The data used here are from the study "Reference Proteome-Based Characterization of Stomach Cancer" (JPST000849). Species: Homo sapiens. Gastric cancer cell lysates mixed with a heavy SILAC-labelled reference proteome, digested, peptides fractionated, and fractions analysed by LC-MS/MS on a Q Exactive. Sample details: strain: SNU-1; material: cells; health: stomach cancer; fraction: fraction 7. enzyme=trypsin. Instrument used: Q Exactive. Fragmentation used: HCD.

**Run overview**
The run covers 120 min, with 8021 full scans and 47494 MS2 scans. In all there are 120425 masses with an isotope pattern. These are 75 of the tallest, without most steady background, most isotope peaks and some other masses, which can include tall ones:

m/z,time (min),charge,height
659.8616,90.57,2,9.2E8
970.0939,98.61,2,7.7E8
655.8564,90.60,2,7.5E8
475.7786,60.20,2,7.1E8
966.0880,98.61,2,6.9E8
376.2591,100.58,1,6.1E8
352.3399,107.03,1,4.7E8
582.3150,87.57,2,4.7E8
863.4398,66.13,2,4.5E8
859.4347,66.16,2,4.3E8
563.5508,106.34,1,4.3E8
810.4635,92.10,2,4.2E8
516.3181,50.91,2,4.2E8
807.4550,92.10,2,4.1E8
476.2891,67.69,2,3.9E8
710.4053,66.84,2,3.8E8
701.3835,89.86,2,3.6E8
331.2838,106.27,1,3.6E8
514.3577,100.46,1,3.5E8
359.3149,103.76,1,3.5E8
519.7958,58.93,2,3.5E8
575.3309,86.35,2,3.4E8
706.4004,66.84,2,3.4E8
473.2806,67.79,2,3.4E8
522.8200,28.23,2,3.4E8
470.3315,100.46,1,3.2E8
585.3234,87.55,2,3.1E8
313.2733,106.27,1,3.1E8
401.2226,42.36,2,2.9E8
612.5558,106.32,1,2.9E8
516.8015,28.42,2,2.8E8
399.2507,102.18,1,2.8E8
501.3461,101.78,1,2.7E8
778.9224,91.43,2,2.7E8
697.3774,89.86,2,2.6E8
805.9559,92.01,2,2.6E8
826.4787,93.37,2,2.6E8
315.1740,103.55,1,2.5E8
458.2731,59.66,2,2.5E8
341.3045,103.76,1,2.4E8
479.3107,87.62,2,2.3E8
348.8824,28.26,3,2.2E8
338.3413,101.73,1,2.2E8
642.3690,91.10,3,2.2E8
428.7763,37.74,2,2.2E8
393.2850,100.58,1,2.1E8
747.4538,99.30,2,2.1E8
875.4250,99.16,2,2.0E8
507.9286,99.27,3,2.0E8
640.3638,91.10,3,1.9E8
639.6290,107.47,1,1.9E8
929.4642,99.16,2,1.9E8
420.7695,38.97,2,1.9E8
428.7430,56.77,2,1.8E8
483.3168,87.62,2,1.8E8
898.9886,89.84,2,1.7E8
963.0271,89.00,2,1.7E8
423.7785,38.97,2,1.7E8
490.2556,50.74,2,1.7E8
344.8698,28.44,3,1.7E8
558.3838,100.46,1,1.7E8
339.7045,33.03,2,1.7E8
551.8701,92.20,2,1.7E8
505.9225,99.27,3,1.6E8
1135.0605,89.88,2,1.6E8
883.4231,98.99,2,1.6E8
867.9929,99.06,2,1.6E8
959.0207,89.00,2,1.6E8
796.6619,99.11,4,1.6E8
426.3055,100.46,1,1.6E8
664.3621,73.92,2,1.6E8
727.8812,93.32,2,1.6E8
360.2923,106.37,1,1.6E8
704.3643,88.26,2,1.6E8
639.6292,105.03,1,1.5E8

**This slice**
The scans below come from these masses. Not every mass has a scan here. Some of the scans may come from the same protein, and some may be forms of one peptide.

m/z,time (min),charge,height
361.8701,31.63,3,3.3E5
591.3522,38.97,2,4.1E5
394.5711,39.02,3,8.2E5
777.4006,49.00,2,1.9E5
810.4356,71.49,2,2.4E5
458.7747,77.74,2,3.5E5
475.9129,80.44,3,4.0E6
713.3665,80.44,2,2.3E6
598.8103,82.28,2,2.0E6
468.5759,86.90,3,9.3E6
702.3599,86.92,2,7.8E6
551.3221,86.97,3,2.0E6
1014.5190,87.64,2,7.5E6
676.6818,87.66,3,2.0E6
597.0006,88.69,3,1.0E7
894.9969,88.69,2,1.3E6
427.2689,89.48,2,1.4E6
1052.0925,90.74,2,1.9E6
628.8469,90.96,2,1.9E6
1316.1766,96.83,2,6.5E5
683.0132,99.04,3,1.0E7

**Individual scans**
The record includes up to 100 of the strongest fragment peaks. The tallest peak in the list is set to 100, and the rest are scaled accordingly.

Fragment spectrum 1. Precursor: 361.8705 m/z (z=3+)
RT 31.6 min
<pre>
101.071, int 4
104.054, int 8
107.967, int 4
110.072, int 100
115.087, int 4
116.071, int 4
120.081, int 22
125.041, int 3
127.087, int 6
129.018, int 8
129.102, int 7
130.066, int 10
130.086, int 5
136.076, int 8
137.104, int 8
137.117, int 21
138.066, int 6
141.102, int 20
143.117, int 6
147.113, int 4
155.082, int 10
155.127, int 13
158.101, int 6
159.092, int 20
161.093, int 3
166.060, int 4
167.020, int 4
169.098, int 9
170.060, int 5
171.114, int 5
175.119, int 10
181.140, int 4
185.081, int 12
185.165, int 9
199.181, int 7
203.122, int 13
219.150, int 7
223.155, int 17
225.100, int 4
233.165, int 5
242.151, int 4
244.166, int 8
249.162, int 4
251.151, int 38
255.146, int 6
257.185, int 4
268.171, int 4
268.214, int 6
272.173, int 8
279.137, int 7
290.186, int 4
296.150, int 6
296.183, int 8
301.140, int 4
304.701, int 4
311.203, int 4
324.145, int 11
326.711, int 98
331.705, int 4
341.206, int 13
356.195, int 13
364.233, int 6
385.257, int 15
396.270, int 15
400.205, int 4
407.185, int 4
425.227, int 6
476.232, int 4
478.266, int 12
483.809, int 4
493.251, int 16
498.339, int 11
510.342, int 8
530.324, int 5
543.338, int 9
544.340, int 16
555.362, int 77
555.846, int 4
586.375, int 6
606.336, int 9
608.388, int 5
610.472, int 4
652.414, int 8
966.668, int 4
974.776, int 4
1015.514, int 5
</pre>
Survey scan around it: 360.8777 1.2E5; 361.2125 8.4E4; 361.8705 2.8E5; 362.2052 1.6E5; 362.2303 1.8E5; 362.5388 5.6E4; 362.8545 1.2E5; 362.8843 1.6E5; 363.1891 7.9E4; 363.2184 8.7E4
Top candidate: HLQNLHWK(+8) (0.55)
Source protein: tRNA (guanine(27)-N(2))-dimethyltransferase (TRMT1L, Q7Z2T5), if the peptide is right
Assigned peaks:
Imm-Q: 101.071
Imm-H: 110.072
y1-H2O: 137.117
y1: 155.127
Imm-W: 159.092
a2: 223.155
b2: 251.151
y4++: 296.183
y2: 341.206
precursor-NH3+++: 356.195
b4-NH3: 476.232
y3: 478.266
b4: 493.251
b5: 606.336

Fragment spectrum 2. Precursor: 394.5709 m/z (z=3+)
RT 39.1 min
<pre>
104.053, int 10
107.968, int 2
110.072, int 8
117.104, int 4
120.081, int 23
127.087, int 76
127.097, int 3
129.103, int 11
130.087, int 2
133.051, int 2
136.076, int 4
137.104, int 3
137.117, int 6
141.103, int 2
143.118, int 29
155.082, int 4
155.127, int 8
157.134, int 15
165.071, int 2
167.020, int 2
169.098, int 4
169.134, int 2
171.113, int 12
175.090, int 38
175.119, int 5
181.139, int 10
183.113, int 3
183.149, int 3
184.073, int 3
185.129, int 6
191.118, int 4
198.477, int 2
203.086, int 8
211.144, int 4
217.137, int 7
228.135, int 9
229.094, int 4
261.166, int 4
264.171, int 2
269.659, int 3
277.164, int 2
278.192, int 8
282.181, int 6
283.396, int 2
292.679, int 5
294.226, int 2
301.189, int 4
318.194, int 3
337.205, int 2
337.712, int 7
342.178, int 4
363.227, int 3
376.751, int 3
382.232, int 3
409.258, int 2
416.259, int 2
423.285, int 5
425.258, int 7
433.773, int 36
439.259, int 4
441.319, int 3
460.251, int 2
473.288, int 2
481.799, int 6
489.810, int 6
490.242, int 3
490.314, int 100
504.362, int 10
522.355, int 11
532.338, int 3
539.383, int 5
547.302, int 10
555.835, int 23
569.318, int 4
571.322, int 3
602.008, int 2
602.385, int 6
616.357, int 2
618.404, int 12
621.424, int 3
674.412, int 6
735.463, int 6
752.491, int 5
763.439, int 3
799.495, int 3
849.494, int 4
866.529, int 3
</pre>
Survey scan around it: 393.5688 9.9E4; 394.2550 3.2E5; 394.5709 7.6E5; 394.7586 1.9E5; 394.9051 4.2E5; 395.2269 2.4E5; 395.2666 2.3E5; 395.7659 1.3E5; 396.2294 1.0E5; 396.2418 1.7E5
Top candidate: AMLNNVVR(+6)PR(+6) (0.99)
Source protein: Protein HTATIP2 (HTATIP2, Q9BUP3)
Assigned peaks:
Imm-M: 104.053
a2: 175.090
y1: 181.139
b2: 203.086
internal LN: 228.135
internal NN: 229.094
y2-NH3: 261.166
y2: 278.192
internal LNN: 342.178
y6++: 376.751
y3-NH3: 423.285
y7-NH3++: 425.258
y7++: 433.773
y8-NH3++: 481.799
y8++: 490.314
y4-NH3: 522.355
y4: 539.383
y9++: 555.835
y5-NH3: 621.424
y6-NH3: 735.463
y6: 752.491

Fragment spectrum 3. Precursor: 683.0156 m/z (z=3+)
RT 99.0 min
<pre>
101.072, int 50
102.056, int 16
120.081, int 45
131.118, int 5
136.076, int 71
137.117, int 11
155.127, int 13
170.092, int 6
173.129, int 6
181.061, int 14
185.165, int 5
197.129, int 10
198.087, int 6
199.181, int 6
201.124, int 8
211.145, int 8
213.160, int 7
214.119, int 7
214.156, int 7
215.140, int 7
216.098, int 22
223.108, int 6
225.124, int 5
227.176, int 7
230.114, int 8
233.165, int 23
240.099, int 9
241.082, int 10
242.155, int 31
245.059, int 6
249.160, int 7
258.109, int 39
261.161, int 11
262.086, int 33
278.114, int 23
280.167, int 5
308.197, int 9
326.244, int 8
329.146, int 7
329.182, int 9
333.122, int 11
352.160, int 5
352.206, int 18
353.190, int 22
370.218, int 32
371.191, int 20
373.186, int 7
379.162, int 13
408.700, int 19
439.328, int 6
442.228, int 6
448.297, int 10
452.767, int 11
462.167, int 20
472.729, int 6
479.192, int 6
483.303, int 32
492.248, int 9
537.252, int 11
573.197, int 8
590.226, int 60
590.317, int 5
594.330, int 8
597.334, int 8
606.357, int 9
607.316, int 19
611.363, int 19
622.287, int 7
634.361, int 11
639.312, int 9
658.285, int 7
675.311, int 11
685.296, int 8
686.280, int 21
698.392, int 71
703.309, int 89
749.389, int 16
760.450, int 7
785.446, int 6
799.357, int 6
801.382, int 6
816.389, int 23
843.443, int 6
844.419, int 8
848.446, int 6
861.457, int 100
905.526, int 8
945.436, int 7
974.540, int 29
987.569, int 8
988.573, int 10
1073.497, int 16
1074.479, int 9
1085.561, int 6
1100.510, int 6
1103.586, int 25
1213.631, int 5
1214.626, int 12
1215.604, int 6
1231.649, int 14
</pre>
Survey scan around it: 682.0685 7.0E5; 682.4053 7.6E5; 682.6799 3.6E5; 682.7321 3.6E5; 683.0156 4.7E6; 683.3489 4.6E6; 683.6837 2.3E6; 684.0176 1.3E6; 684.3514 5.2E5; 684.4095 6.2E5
Top candidate: NM(ox)AEQIIQEIYSQIQSK(+8) (0.99)
Source protein: Transketolase (TKT, P29401)
Assigned peaks:
Imm-Q: 101.072
Imm-E: 102.056
Imm-Y: 136.076
y1-H2O: 137.117
y1: 155.127
b2-CH4SO: 198.087
internal II-CO: 199.181
internal SQ: 216.098
internal II: 227.176
internal EQ-CO: 230.114
internal EQ-H2O: 240.099
b2-NH3: 245.059
internal EQ: 258.109
b2: 262.086
internal AEQ: 329.146
internal SQI: 329.182
b3: 333.122
y3-H2O: 352.206
y3-NH3: 353.190
y3: 370.218
internal EQI: 371.191
internal YSQ: 379.162
internal AEQI: 442.228
b4: 462.167
y4: 483.303
internal IYSQ: 492.248
b5-NH3: 573.197
b5: 590.226
y5-NH3: 594.330
y10-H2O++: 607.316
y5: 611.363
b6-CH4SO: 639.312
a6: 675.311
b6-H2O: 685.296
b6-NH3: 686.280
y6: 698.392
b6: 703.309
b7: 816.389
y7-H2O: 843.443
y7: 861.457
y8: 974.540
b9: 1073.497
y9: 1103.586
y10-H2O: 1213.631
y10-NH3: 1214.626
y10: 1231.649

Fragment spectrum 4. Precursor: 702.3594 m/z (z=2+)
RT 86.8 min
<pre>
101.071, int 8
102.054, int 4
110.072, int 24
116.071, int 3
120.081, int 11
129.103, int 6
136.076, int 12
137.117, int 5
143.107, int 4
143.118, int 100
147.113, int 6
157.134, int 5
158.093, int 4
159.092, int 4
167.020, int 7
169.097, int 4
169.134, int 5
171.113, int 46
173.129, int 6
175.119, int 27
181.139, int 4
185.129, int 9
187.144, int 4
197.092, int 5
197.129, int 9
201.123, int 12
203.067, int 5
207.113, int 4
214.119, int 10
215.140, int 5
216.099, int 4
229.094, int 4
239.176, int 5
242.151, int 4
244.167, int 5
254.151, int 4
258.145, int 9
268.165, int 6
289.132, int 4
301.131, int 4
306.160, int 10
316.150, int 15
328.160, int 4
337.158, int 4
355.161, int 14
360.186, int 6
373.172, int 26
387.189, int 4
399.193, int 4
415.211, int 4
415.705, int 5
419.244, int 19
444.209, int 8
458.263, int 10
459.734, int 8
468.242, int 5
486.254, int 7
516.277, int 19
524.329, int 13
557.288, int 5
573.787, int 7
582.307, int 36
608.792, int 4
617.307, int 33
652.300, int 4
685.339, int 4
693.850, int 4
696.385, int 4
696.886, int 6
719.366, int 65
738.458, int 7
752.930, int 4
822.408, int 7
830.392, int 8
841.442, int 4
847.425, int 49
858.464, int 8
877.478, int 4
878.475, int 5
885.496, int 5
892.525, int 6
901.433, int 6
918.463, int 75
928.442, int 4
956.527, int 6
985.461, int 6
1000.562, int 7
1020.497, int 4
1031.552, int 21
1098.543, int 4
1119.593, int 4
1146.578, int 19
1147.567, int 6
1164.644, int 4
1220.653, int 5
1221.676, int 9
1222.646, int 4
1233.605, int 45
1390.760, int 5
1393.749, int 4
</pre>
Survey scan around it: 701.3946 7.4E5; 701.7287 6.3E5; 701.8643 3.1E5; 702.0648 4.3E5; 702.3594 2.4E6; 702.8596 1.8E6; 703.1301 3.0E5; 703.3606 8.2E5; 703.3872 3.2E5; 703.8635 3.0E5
Top candidate: GISDLAQHYLMR (0.99)
Source protein: T-complex protein 1 subunit gamma (CCT3, P49368)
Assigned peaks:
Imm-Q: 101.071
Imm-H: 110.072
Imm-Y: 136.076
a2: 143.118
internal LA-CO: 157.134
y1-NH3: 158.093
b2: 171.113
internal IS-CO: 173.129
y1: 175.119
internal LA: 185.129
internal IS: 201.123
internal SD: 203.067
b3: 258.145
y2-NH3: 289.132
internal HY: 301.131
y2: 306.160
internal ISD: 316.150
b4-H2O: 355.161
b4: 373.172
internal SDLA: 387.189
y6-NH3++: 415.705
y3: 419.244
a5: 458.263
y7++: 459.734
b5-H2O: 468.242
b5: 486.254
y8++: 516.277
b6: 557.288
y9++: 573.787
y4: 582.307
y10-NH3++: 608.792
y10++: 617.307
precursor-NH3++: 693.850
y5: 719.366
b8: 822.408
y6-NH3: 830.392
y6: 847.425
y7-NH3: 901.433
y7: 918.463
y8: 1031.552
y9: 1146.578
y10: 1233.605

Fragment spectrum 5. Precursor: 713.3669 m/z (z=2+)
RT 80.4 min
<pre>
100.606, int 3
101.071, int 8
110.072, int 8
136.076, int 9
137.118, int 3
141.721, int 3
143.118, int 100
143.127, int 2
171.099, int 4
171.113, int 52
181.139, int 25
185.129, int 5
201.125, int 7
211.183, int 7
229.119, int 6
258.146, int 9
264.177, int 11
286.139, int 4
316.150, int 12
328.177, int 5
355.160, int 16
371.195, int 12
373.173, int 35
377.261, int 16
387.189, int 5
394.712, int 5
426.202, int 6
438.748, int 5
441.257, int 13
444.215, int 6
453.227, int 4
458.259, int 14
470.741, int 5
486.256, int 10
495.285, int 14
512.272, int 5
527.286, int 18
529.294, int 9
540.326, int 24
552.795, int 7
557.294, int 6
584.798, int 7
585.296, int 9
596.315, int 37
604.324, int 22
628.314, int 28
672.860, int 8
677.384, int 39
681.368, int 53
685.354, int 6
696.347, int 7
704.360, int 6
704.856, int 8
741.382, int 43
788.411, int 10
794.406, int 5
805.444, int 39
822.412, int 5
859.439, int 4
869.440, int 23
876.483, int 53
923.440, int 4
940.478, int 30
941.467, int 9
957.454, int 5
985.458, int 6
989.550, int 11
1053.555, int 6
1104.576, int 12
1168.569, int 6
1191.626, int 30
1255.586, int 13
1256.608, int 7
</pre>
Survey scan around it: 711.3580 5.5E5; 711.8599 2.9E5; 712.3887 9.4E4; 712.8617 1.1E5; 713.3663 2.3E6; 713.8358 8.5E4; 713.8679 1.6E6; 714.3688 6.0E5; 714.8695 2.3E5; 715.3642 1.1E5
Against scan 4, the neutral mass is about 22.01 Da heavier. Shared peaks include scan 4's b2, b3, b4, b5, b6 and b8. Moved by the same mass: that scan's y2 to 328.177, y3 to 441.257, y4 to 604.324, y5 to 741.382, y6 to 869.440.
Top candidate: GISDLAQHYLM(ox)R(+6) (0.99)
Source protein: T-complex protein 1 subunit gamma (CCT3, P49368)
Assigned peaks:
Imm-Q: 101.071
Imm-H: 110.072
Imm-Y: 136.076
a2: 143.118
b2: 171.113
y1: 181.139
internal LA: 185.129
internal IS: 201.125
internal DL: 229.119
b3: 258.146
y2-CH4SO: 264.177
internal ISD: 316.150
y2: 328.177
b4-H2O: 355.160
b4: 373.173
y3-CH4SO: 377.261
internal SDLA: 387.189
y3: 441.257
a5: 458.259
y7++: 470.741
b5: 486.256
y8-CH4SO++: 495.285
y8++: 527.286
y4-CH4SO: 540.326
y9-CH4SO++: 552.795
b6: 557.294
y9++: 584.798
y9++ isotope: 585.296
y10-CH4SO++: 596.315
y4: 604.324
y10++: 628.314
y5-CH4SO: 677.384
precursor-CH4SO++: 681.368
b7: 685.354
precursor-H2O++: 704.360
precursor-NH3++: 704.856
y5: 741.382
y6-CH4SO: 805.444
b8: 822.412
y6: 869.440
y7-CH4SO: 876.483
y7: 940.478
y8: 1053.555
y10-CH4SO: 1191.626

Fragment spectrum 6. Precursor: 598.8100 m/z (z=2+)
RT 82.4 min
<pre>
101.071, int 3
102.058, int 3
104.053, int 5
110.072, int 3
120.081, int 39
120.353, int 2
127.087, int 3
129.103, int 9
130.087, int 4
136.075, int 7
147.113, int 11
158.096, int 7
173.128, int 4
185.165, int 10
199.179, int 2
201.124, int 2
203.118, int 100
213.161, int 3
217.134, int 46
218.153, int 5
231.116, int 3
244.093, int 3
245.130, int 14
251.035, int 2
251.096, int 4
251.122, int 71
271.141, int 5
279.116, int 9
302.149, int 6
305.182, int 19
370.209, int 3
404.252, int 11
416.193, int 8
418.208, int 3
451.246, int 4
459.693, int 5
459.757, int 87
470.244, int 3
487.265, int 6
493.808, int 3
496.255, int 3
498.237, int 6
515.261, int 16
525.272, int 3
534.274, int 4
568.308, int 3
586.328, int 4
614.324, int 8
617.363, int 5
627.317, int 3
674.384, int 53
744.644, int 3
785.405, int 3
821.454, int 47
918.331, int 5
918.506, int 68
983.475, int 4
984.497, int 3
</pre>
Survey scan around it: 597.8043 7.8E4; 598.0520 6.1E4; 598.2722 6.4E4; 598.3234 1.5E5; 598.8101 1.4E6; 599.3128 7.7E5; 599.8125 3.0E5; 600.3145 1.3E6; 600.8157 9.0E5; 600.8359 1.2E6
Top candidate: FMPFGNVVSAK (0.99)
Source protein: CUGBP Elav-like family member 1 (CELF1, Q92879)
Assigned peaks:
Imm-M: 104.053
Imm-F: 120.081
y1-H2O: 129.103
y1-NH3: 130.087
y1: 147.113
y2-NH3: 201.124
internal PF-CO: 217.134
y2: 218.153
internal PF: 245.130
a2: 251.122
internal GNV: 271.141
b2: 279.116
internal PFG: 302.149
y3: 305.182
internal GNVV: 370.209
y4: 404.252
internal PFGN: 416.193
internal FGNV: 418.208
y9-NH3++: 451.246
y9++: 459.757
internal PFGNV: 515.261
y10++: 525.272
y6: 617.363
y7: 674.384
y8: 821.454
y9: 918.506

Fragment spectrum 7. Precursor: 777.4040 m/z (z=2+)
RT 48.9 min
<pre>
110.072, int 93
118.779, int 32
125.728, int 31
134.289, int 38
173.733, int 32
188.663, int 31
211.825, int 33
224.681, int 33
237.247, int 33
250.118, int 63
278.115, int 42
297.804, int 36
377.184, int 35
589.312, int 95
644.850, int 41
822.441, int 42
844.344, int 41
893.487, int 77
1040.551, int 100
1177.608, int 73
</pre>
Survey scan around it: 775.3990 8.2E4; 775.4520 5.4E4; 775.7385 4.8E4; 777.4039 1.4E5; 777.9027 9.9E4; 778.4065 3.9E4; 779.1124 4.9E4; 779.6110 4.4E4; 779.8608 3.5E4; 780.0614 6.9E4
Top candidate: NYVHFAATQVQNR(+6) (0.80)
Source protein: E3 ubiquitin-protein ligase TRIM33 (TRIM33, Q9UPN9), if the peptide is right
Assigned peaks:
Imm-H: 110.072
a2: 250.118
b2: 278.115
b3: 377.184
y10++: 589.312
y7: 822.441
y8: 893.487
y9: 1040.551
y10: 1177.608

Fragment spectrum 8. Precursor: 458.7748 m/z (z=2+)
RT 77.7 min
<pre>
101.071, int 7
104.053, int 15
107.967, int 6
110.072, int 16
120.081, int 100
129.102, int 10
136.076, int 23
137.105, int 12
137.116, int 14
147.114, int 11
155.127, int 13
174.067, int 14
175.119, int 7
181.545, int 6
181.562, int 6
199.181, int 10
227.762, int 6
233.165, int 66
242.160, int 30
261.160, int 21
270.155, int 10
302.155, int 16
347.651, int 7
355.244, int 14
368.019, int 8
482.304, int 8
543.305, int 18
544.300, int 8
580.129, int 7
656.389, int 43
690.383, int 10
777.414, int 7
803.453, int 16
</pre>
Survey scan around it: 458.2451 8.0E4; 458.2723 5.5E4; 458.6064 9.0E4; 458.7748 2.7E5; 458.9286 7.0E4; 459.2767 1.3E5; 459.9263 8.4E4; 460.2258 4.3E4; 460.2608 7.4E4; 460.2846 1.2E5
Top candidate: LFIGMISK(+8) (0.99)
Source protein: CUGBP Elav-like family member 1 (CELF1, Q92879)
Assigned peaks:
Imm-M: 104.053
Imm-F: 120.081
y1-H2O: 137.116
y1: 155.127
a2: 233.165
y2: 242.160
b2: 261.160
internal IGM: 302.155
y3: 355.244
y5: 543.305
b5-H2O: 544.300
y6: 656.389
y7: 803.453

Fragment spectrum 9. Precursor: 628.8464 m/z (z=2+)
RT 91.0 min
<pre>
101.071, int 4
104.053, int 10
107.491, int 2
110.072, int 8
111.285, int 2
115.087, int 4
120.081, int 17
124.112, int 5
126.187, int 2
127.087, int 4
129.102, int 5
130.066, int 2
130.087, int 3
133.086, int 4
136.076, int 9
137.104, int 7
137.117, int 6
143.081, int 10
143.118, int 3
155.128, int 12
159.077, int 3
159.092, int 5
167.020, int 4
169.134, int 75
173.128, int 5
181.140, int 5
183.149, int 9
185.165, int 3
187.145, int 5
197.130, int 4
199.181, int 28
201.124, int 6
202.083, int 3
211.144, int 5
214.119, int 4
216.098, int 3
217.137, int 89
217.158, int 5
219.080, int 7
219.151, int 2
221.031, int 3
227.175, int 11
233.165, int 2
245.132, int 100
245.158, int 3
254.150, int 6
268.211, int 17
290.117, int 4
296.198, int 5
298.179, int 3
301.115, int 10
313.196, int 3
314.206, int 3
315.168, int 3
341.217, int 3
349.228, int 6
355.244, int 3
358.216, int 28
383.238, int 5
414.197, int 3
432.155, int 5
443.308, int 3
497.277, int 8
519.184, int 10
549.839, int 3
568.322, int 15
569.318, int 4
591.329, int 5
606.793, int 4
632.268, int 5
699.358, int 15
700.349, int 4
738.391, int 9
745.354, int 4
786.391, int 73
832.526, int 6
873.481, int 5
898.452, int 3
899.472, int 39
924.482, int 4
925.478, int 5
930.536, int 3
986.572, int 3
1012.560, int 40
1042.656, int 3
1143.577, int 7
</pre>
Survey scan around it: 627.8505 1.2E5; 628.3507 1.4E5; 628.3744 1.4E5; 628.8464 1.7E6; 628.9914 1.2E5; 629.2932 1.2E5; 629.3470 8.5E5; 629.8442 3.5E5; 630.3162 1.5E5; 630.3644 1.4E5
Top candidate: LMLISMANDLK(+8) (0.99)
Source protein: Dehydrogenase/reductase SDR family member 7 (DHRS7, Q9Y394)
Assigned peaks:
Imm-M: 104.053
y1-H2O: 137.117
y1: 155.128
internal IS-CO: 173.128
internal LI-CO: 199.181
internal IS: 201.124
a2: 217.137
internal SM: 219.080
internal LI: 227.175
b2: 245.132
y2: 268.211
internal SMA: 290.117
internal LIS-H2O: 296.198
internal AND: 301.115
internal LIS: 314.206
b3: 358.216
y3: 383.238
internal ANDL: 414.197
internal MAND: 432.155
y4: 497.277
y5: 568.322
y6: 699.358
y7: 786.391
y8: 899.472
y9: 1012.560

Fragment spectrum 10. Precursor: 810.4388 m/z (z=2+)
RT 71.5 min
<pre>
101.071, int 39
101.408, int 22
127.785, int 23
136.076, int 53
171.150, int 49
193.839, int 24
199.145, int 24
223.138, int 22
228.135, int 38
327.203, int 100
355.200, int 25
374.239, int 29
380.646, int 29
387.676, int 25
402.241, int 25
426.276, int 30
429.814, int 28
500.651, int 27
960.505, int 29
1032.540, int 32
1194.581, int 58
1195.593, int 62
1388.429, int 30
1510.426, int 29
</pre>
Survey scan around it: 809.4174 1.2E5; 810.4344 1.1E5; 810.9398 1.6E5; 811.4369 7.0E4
Top candidate: VVQVYADTQEINLK (0.90)
Source protein: E3 ubiquitin-protein ligase TRIM33 (TRIM33, Q9UPN9)
Assigned peaks:
Imm-Q: 101.071
Imm-Y: 136.076
a2: 171.150
b2: 199.145
internal VQ: 228.135
b3: 327.203
y3: 374.239
b4: 426.276
y8: 960.505
y10: 1194.581
y10 isotope: 1195.593

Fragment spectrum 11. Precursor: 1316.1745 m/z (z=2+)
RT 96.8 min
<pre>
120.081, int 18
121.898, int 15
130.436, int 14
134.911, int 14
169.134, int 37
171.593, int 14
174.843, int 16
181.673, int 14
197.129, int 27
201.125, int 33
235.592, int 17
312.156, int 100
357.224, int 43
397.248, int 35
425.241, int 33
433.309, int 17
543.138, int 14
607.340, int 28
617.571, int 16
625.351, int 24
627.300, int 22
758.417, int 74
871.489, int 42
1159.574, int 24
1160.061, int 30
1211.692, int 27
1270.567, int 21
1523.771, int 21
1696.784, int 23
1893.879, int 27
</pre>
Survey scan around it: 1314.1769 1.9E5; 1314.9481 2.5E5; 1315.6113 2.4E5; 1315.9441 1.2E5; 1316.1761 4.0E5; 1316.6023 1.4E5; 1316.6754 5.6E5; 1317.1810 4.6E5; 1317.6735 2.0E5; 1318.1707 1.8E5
Top candidate: ISIPVDISDSDMM(ox)LNIINSSITTK(+8) (0.50) or ISIPVDISDSDM(ox)MLNIINSSITTK(+8) (0.40)
Too few site-determining ions to place the modification firmly.
Source protein: T-complex protein 1 subunit gamma (CCT3, P49368)
Assigned peaks (first sequence):
b2: 201.125
internal PVD: 312.156
y3: 357.224
internal IPVD: 425.241
b6-H2O: 607.340
b6: 625.351
internal PVDISD: 627.300
y7: 758.417
y8: 871.489
y21++: 1159.574
y11: 1211.692
y17: 1893.879

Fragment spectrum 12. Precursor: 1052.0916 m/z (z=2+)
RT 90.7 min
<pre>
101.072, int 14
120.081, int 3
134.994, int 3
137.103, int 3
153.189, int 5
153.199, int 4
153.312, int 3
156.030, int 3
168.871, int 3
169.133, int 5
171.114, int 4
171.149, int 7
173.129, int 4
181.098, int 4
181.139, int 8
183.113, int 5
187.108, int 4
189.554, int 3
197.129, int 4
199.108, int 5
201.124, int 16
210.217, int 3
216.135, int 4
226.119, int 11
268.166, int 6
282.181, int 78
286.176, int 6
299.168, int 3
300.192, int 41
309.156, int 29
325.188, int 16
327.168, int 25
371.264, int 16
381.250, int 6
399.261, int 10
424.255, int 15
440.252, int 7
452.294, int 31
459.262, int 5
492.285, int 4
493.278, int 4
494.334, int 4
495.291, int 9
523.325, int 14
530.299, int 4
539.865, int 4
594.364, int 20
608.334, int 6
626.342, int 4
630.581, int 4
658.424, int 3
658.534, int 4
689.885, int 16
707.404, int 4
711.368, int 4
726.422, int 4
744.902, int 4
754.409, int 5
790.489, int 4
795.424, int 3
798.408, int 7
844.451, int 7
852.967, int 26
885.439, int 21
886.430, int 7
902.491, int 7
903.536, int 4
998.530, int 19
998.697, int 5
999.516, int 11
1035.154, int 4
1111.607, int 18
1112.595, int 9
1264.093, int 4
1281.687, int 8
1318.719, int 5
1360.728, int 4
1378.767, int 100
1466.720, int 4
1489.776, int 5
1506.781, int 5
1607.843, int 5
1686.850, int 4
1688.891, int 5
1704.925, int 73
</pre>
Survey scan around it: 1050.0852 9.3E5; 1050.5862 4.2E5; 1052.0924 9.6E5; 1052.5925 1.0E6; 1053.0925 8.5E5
Top candidate: ISVVPTQPGLLLSSSGDGTLR(+6) (0.99)
Source protein: tRNA (guanine-N(7)-)-methyltransferase non-catalytic subunit WDR4 (WDR4, P57081)
Assigned peaks:
Imm-Q: 101.072
internal VP-CO: 169.133
internal GL: 171.114
a2: 173.129
internal PT-H2O: 181.098
y1: 181.139
b2-H2O: 183.113
internal SV: 187.108
internal VP: 197.129
internal PT: 199.108
b2: 201.124
internal QP: 226.119
internal PGL: 268.166
b3-H2O: 282.181
internal SVV: 286.176
b3: 300.192
internal PTQ-H2O: 309.156
internal PTQ: 327.168
a4: 371.264
b4-H2O: 381.250
b4: 399.261
y4: 452.294
internal PGLLL: 494.334
y14++: 689.885
b7-H2O: 707.404
y7: 711.368
y8: 798.408
y17-NH3++: 844.451
y17++: 852.967
y9: 885.439
y18++: 902.491
y10: 998.530
y11: 1111.607
y14: 1378.767
y17: 1704.925

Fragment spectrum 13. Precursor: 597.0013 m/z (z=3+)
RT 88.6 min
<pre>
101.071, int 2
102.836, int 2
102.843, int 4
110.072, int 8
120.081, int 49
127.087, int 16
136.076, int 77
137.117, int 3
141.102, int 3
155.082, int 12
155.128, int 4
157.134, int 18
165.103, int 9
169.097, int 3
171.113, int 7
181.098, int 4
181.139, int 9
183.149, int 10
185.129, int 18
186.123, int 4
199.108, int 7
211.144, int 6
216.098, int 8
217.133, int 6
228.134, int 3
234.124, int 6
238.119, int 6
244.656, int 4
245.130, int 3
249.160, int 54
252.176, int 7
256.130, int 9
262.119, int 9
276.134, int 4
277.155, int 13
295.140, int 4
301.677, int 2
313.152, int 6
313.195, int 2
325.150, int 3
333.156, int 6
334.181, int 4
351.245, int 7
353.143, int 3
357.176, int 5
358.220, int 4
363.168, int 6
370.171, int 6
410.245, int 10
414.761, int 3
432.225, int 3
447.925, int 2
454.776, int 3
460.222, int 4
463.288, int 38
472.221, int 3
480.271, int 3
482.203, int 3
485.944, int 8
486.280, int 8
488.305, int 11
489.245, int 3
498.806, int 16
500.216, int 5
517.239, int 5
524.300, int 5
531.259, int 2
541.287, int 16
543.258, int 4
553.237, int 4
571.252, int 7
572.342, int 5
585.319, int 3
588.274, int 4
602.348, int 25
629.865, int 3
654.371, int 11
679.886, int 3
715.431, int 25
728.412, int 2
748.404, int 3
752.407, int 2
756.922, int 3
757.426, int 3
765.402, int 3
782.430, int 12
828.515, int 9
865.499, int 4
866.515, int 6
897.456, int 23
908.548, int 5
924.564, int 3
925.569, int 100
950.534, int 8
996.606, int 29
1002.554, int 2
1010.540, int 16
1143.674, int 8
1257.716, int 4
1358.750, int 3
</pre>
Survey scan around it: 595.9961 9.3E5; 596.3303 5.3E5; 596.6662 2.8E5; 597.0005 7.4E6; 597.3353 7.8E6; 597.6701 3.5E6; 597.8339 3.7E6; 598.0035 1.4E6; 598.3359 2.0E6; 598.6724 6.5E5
Top candidate: LYGPTNFAPIINHVAR(+6) (0.99)
Source protein: Copine-1 (CPNE1, Q99829)
Assigned peaks:
Imm-H: 110.072
Imm-F: 120.081
internal GP-CO: 127.087
Imm-Y: 136.076
internal AP-CO: 141.102
internal GP: 155.082
internal AP: 169.097
internal VA: 171.113
internal PT-H2O: 181.098
y1: 181.139
internal PI-CO: 183.149
internal PT: 199.108
internal PI: 211.144
internal TN: 216.098
internal IN: 228.134
internal NF-CO: 234.124
internal GPT-H2O: 238.119
y4++: 244.656
a2: 249.160
y2: 252.176
internal GPT: 256.130
internal NF: 262.119
b2: 277.155
internal PTN-H2O: 295.140
y5++: 301.677
internal PTN: 313.152
internal NFA: 333.156
y3: 351.245
y6++: 358.220
internal TNF: 363.168
internal GPTN: 370.171
y7++: 414.761
y8-NH3++: 454.776
internal PTNF: 460.222
y8++: 463.288
y13+++: 485.944
y13+++ isotope: 486.280
y4: 488.305
y9++: 498.806
internal PTNFA: 531.259
y10++: 572.342
y5-NH3: 585.319
y5: 602.348
y12++: 679.886
y6: 715.431
y13++: 728.412
y14-NH3++: 748.404
y14++: 756.922
y14++ isotope: 757.426
y7: 828.515
y8-NH3: 908.548
y8: 925.569
y9: 996.606
y10: 1143.674
y11: 1257.716

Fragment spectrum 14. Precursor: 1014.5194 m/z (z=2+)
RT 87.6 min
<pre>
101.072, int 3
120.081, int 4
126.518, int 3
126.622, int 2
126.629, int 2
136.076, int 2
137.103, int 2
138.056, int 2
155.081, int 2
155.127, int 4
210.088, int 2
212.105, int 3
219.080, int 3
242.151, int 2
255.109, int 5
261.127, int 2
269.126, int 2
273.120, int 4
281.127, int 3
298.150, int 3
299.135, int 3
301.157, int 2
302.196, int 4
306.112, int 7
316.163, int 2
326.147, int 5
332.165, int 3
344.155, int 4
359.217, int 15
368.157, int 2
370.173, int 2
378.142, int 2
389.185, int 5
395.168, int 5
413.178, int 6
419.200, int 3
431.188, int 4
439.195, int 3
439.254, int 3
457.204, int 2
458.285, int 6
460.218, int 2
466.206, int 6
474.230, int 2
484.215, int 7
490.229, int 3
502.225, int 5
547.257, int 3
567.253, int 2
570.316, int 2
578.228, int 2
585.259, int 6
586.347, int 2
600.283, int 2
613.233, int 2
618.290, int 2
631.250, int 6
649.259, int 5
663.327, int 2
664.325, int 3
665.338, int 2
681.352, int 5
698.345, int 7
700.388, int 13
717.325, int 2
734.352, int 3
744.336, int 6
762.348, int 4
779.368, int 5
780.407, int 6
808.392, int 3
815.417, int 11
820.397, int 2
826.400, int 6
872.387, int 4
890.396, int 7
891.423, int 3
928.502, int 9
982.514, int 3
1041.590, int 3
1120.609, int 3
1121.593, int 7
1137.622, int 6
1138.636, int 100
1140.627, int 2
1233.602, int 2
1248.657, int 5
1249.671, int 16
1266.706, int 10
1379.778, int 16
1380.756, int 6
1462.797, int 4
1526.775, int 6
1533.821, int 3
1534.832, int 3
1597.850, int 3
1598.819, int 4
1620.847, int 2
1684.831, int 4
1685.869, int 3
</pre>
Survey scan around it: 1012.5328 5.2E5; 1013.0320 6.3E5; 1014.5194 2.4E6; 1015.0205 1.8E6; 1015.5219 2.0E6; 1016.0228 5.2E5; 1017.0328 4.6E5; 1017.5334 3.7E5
Top candidate: AGGSASAM(ox)LQPLLDNQVGFK(+8) (0.99)
Source protein: Proteasome subunit beta type-1 (PSMB1, P20618)
Assigned peaks:
a2: 101.072
Imm-F: 120.081
y1: 155.127
internal AM(ox): 219.080
internal LQ: 242.151
b4-H2O: 255.109
internal M(ox)L: 261.127
b4: 273.120
y2: 302.196
internal SAM(ox): 306.112
a5: 316.163
b5-H2O: 326.147
internal AM(ox)L: 332.165
b5: 344.155
y3: 359.217
internal M(ox)LQ: 389.185
b6-H2O: 413.178
internal SAM(ox)L: 419.200
b6: 431.188
internal PLLD: 439.254
internal DNQV: 457.204
y4: 458.285
a7: 474.230
b7-H2O: 484.215
b7: 502.225
y5: 586.347
b8-H2O: 631.250
b8: 649.259
b9-CH4SO: 698.345
y6: 700.388
a9: 734.352
b9-H2O: 744.336
b9: 762.348
y7: 815.417
b10-H2O: 872.387
b10: 890.396
y8: 928.502
y9: 1041.590
y10: 1138.636
y11-NH3: 1249.671
y11: 1266.706
y12: 1379.778
y14: 1597.850

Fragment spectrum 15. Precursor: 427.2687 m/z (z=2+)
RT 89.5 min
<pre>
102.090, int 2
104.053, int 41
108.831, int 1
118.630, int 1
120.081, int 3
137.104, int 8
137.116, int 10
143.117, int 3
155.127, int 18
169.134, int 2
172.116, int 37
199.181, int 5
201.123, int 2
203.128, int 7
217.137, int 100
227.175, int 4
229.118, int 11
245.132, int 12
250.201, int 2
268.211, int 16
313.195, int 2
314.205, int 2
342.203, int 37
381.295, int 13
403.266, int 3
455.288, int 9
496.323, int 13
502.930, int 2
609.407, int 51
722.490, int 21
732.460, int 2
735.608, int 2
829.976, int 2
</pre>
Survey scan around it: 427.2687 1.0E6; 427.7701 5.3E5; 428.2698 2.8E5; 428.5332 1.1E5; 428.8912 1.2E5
Top candidate: MILDLLK(+8) (0.95)
Source protein: Programmed cell death protein 4 (PDCD4, Q53EL6) (or a close relative)
Assigned peaks:
Imm-M: 104.053
y1-H2O: 137.116
y1: 155.127
internal IL-CO: 199.181
internal LD-CO: 201.123
a2: 217.137
internal IL: 227.175
internal LD: 229.118
b2: 245.132
y2-H2O: 250.201
y2: 268.211
internal ILD: 342.203
y3: 381.295
internal ILDL: 455.288
y4: 496.323
y5: 609.407
y6: 722.490

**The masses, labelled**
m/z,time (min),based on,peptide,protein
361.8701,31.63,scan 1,HLQNLHWK(+8) (uncertain),"TRMT1L, if the peptide is right"
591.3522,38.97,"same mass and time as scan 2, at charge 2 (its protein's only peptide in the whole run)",AMLNNVVR(+6)PR(+6),HTATIP2 (rests on one peptide)
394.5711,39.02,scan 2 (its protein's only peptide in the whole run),AMLNNVVR(+6)PR(+6),HTATIP2 (rests on one peptide)
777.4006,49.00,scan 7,NYVHFAATQVQNR(+6) (uncertain),"TRIM33, if the peptide is right"
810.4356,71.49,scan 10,VVQVYADTQEINLK,TRIM33
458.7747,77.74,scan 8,LFIGMISK(+8),CELF1
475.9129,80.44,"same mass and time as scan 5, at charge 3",GISDLAQHYLM(ox)R(+6),CCT3
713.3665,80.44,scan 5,GISDLAQHYLM(ox)R(+6),CCT3
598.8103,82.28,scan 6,FMPFGNVVSAK,CELF1
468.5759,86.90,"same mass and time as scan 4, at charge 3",GISDLAQHYLMR,CCT3
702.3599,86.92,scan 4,GISDLAQHYLMR,CCT3
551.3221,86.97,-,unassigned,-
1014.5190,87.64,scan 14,AGGSASAM(ox)LQPLLDNQVGFK(+8),PSMB1
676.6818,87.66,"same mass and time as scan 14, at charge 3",AGGSASAM(ox)LQPLLDNQVGFK(+8),PSMB1
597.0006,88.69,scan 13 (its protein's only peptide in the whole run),LYGPTNFAPIINHVAR(+6),CPNE1 (rests on one peptide)
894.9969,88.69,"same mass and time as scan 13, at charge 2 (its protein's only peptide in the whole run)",LYGPTNFAPIINHVAR(+6),CPNE1 (rests on one peptide)
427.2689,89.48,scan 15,MILDLLK(+8),PDCD4 (or a close relative)
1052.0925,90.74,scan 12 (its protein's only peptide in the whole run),ISVVPTQPGLLLSSSGDGTLR(+6),WDR4 (rests on one peptide)
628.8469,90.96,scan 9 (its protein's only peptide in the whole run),LMLISMANDLK(+8),DHRS7 (rests on one peptide)
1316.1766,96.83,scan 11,ISIPVDISDSDMM(ox)LNIINSSITTK(+8) (site uncertain),CCT3
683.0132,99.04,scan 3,NM(ox)AEQIIQEIYSQIQSK(+8),TKT

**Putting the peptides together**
- Scans 4, 5 and 11: 2 peptides of T-complex protein 1 subunit gamma (CCT3, P49368). These scans cover residues 140-163 and 295-306 of its 545 residues.
- Scans 6 and 8: 2 peptides of CUGBP Elav-like family member 1 (CELF1, Q92879). These scans cover residues 110-117 and 421-431 of its 486 residues.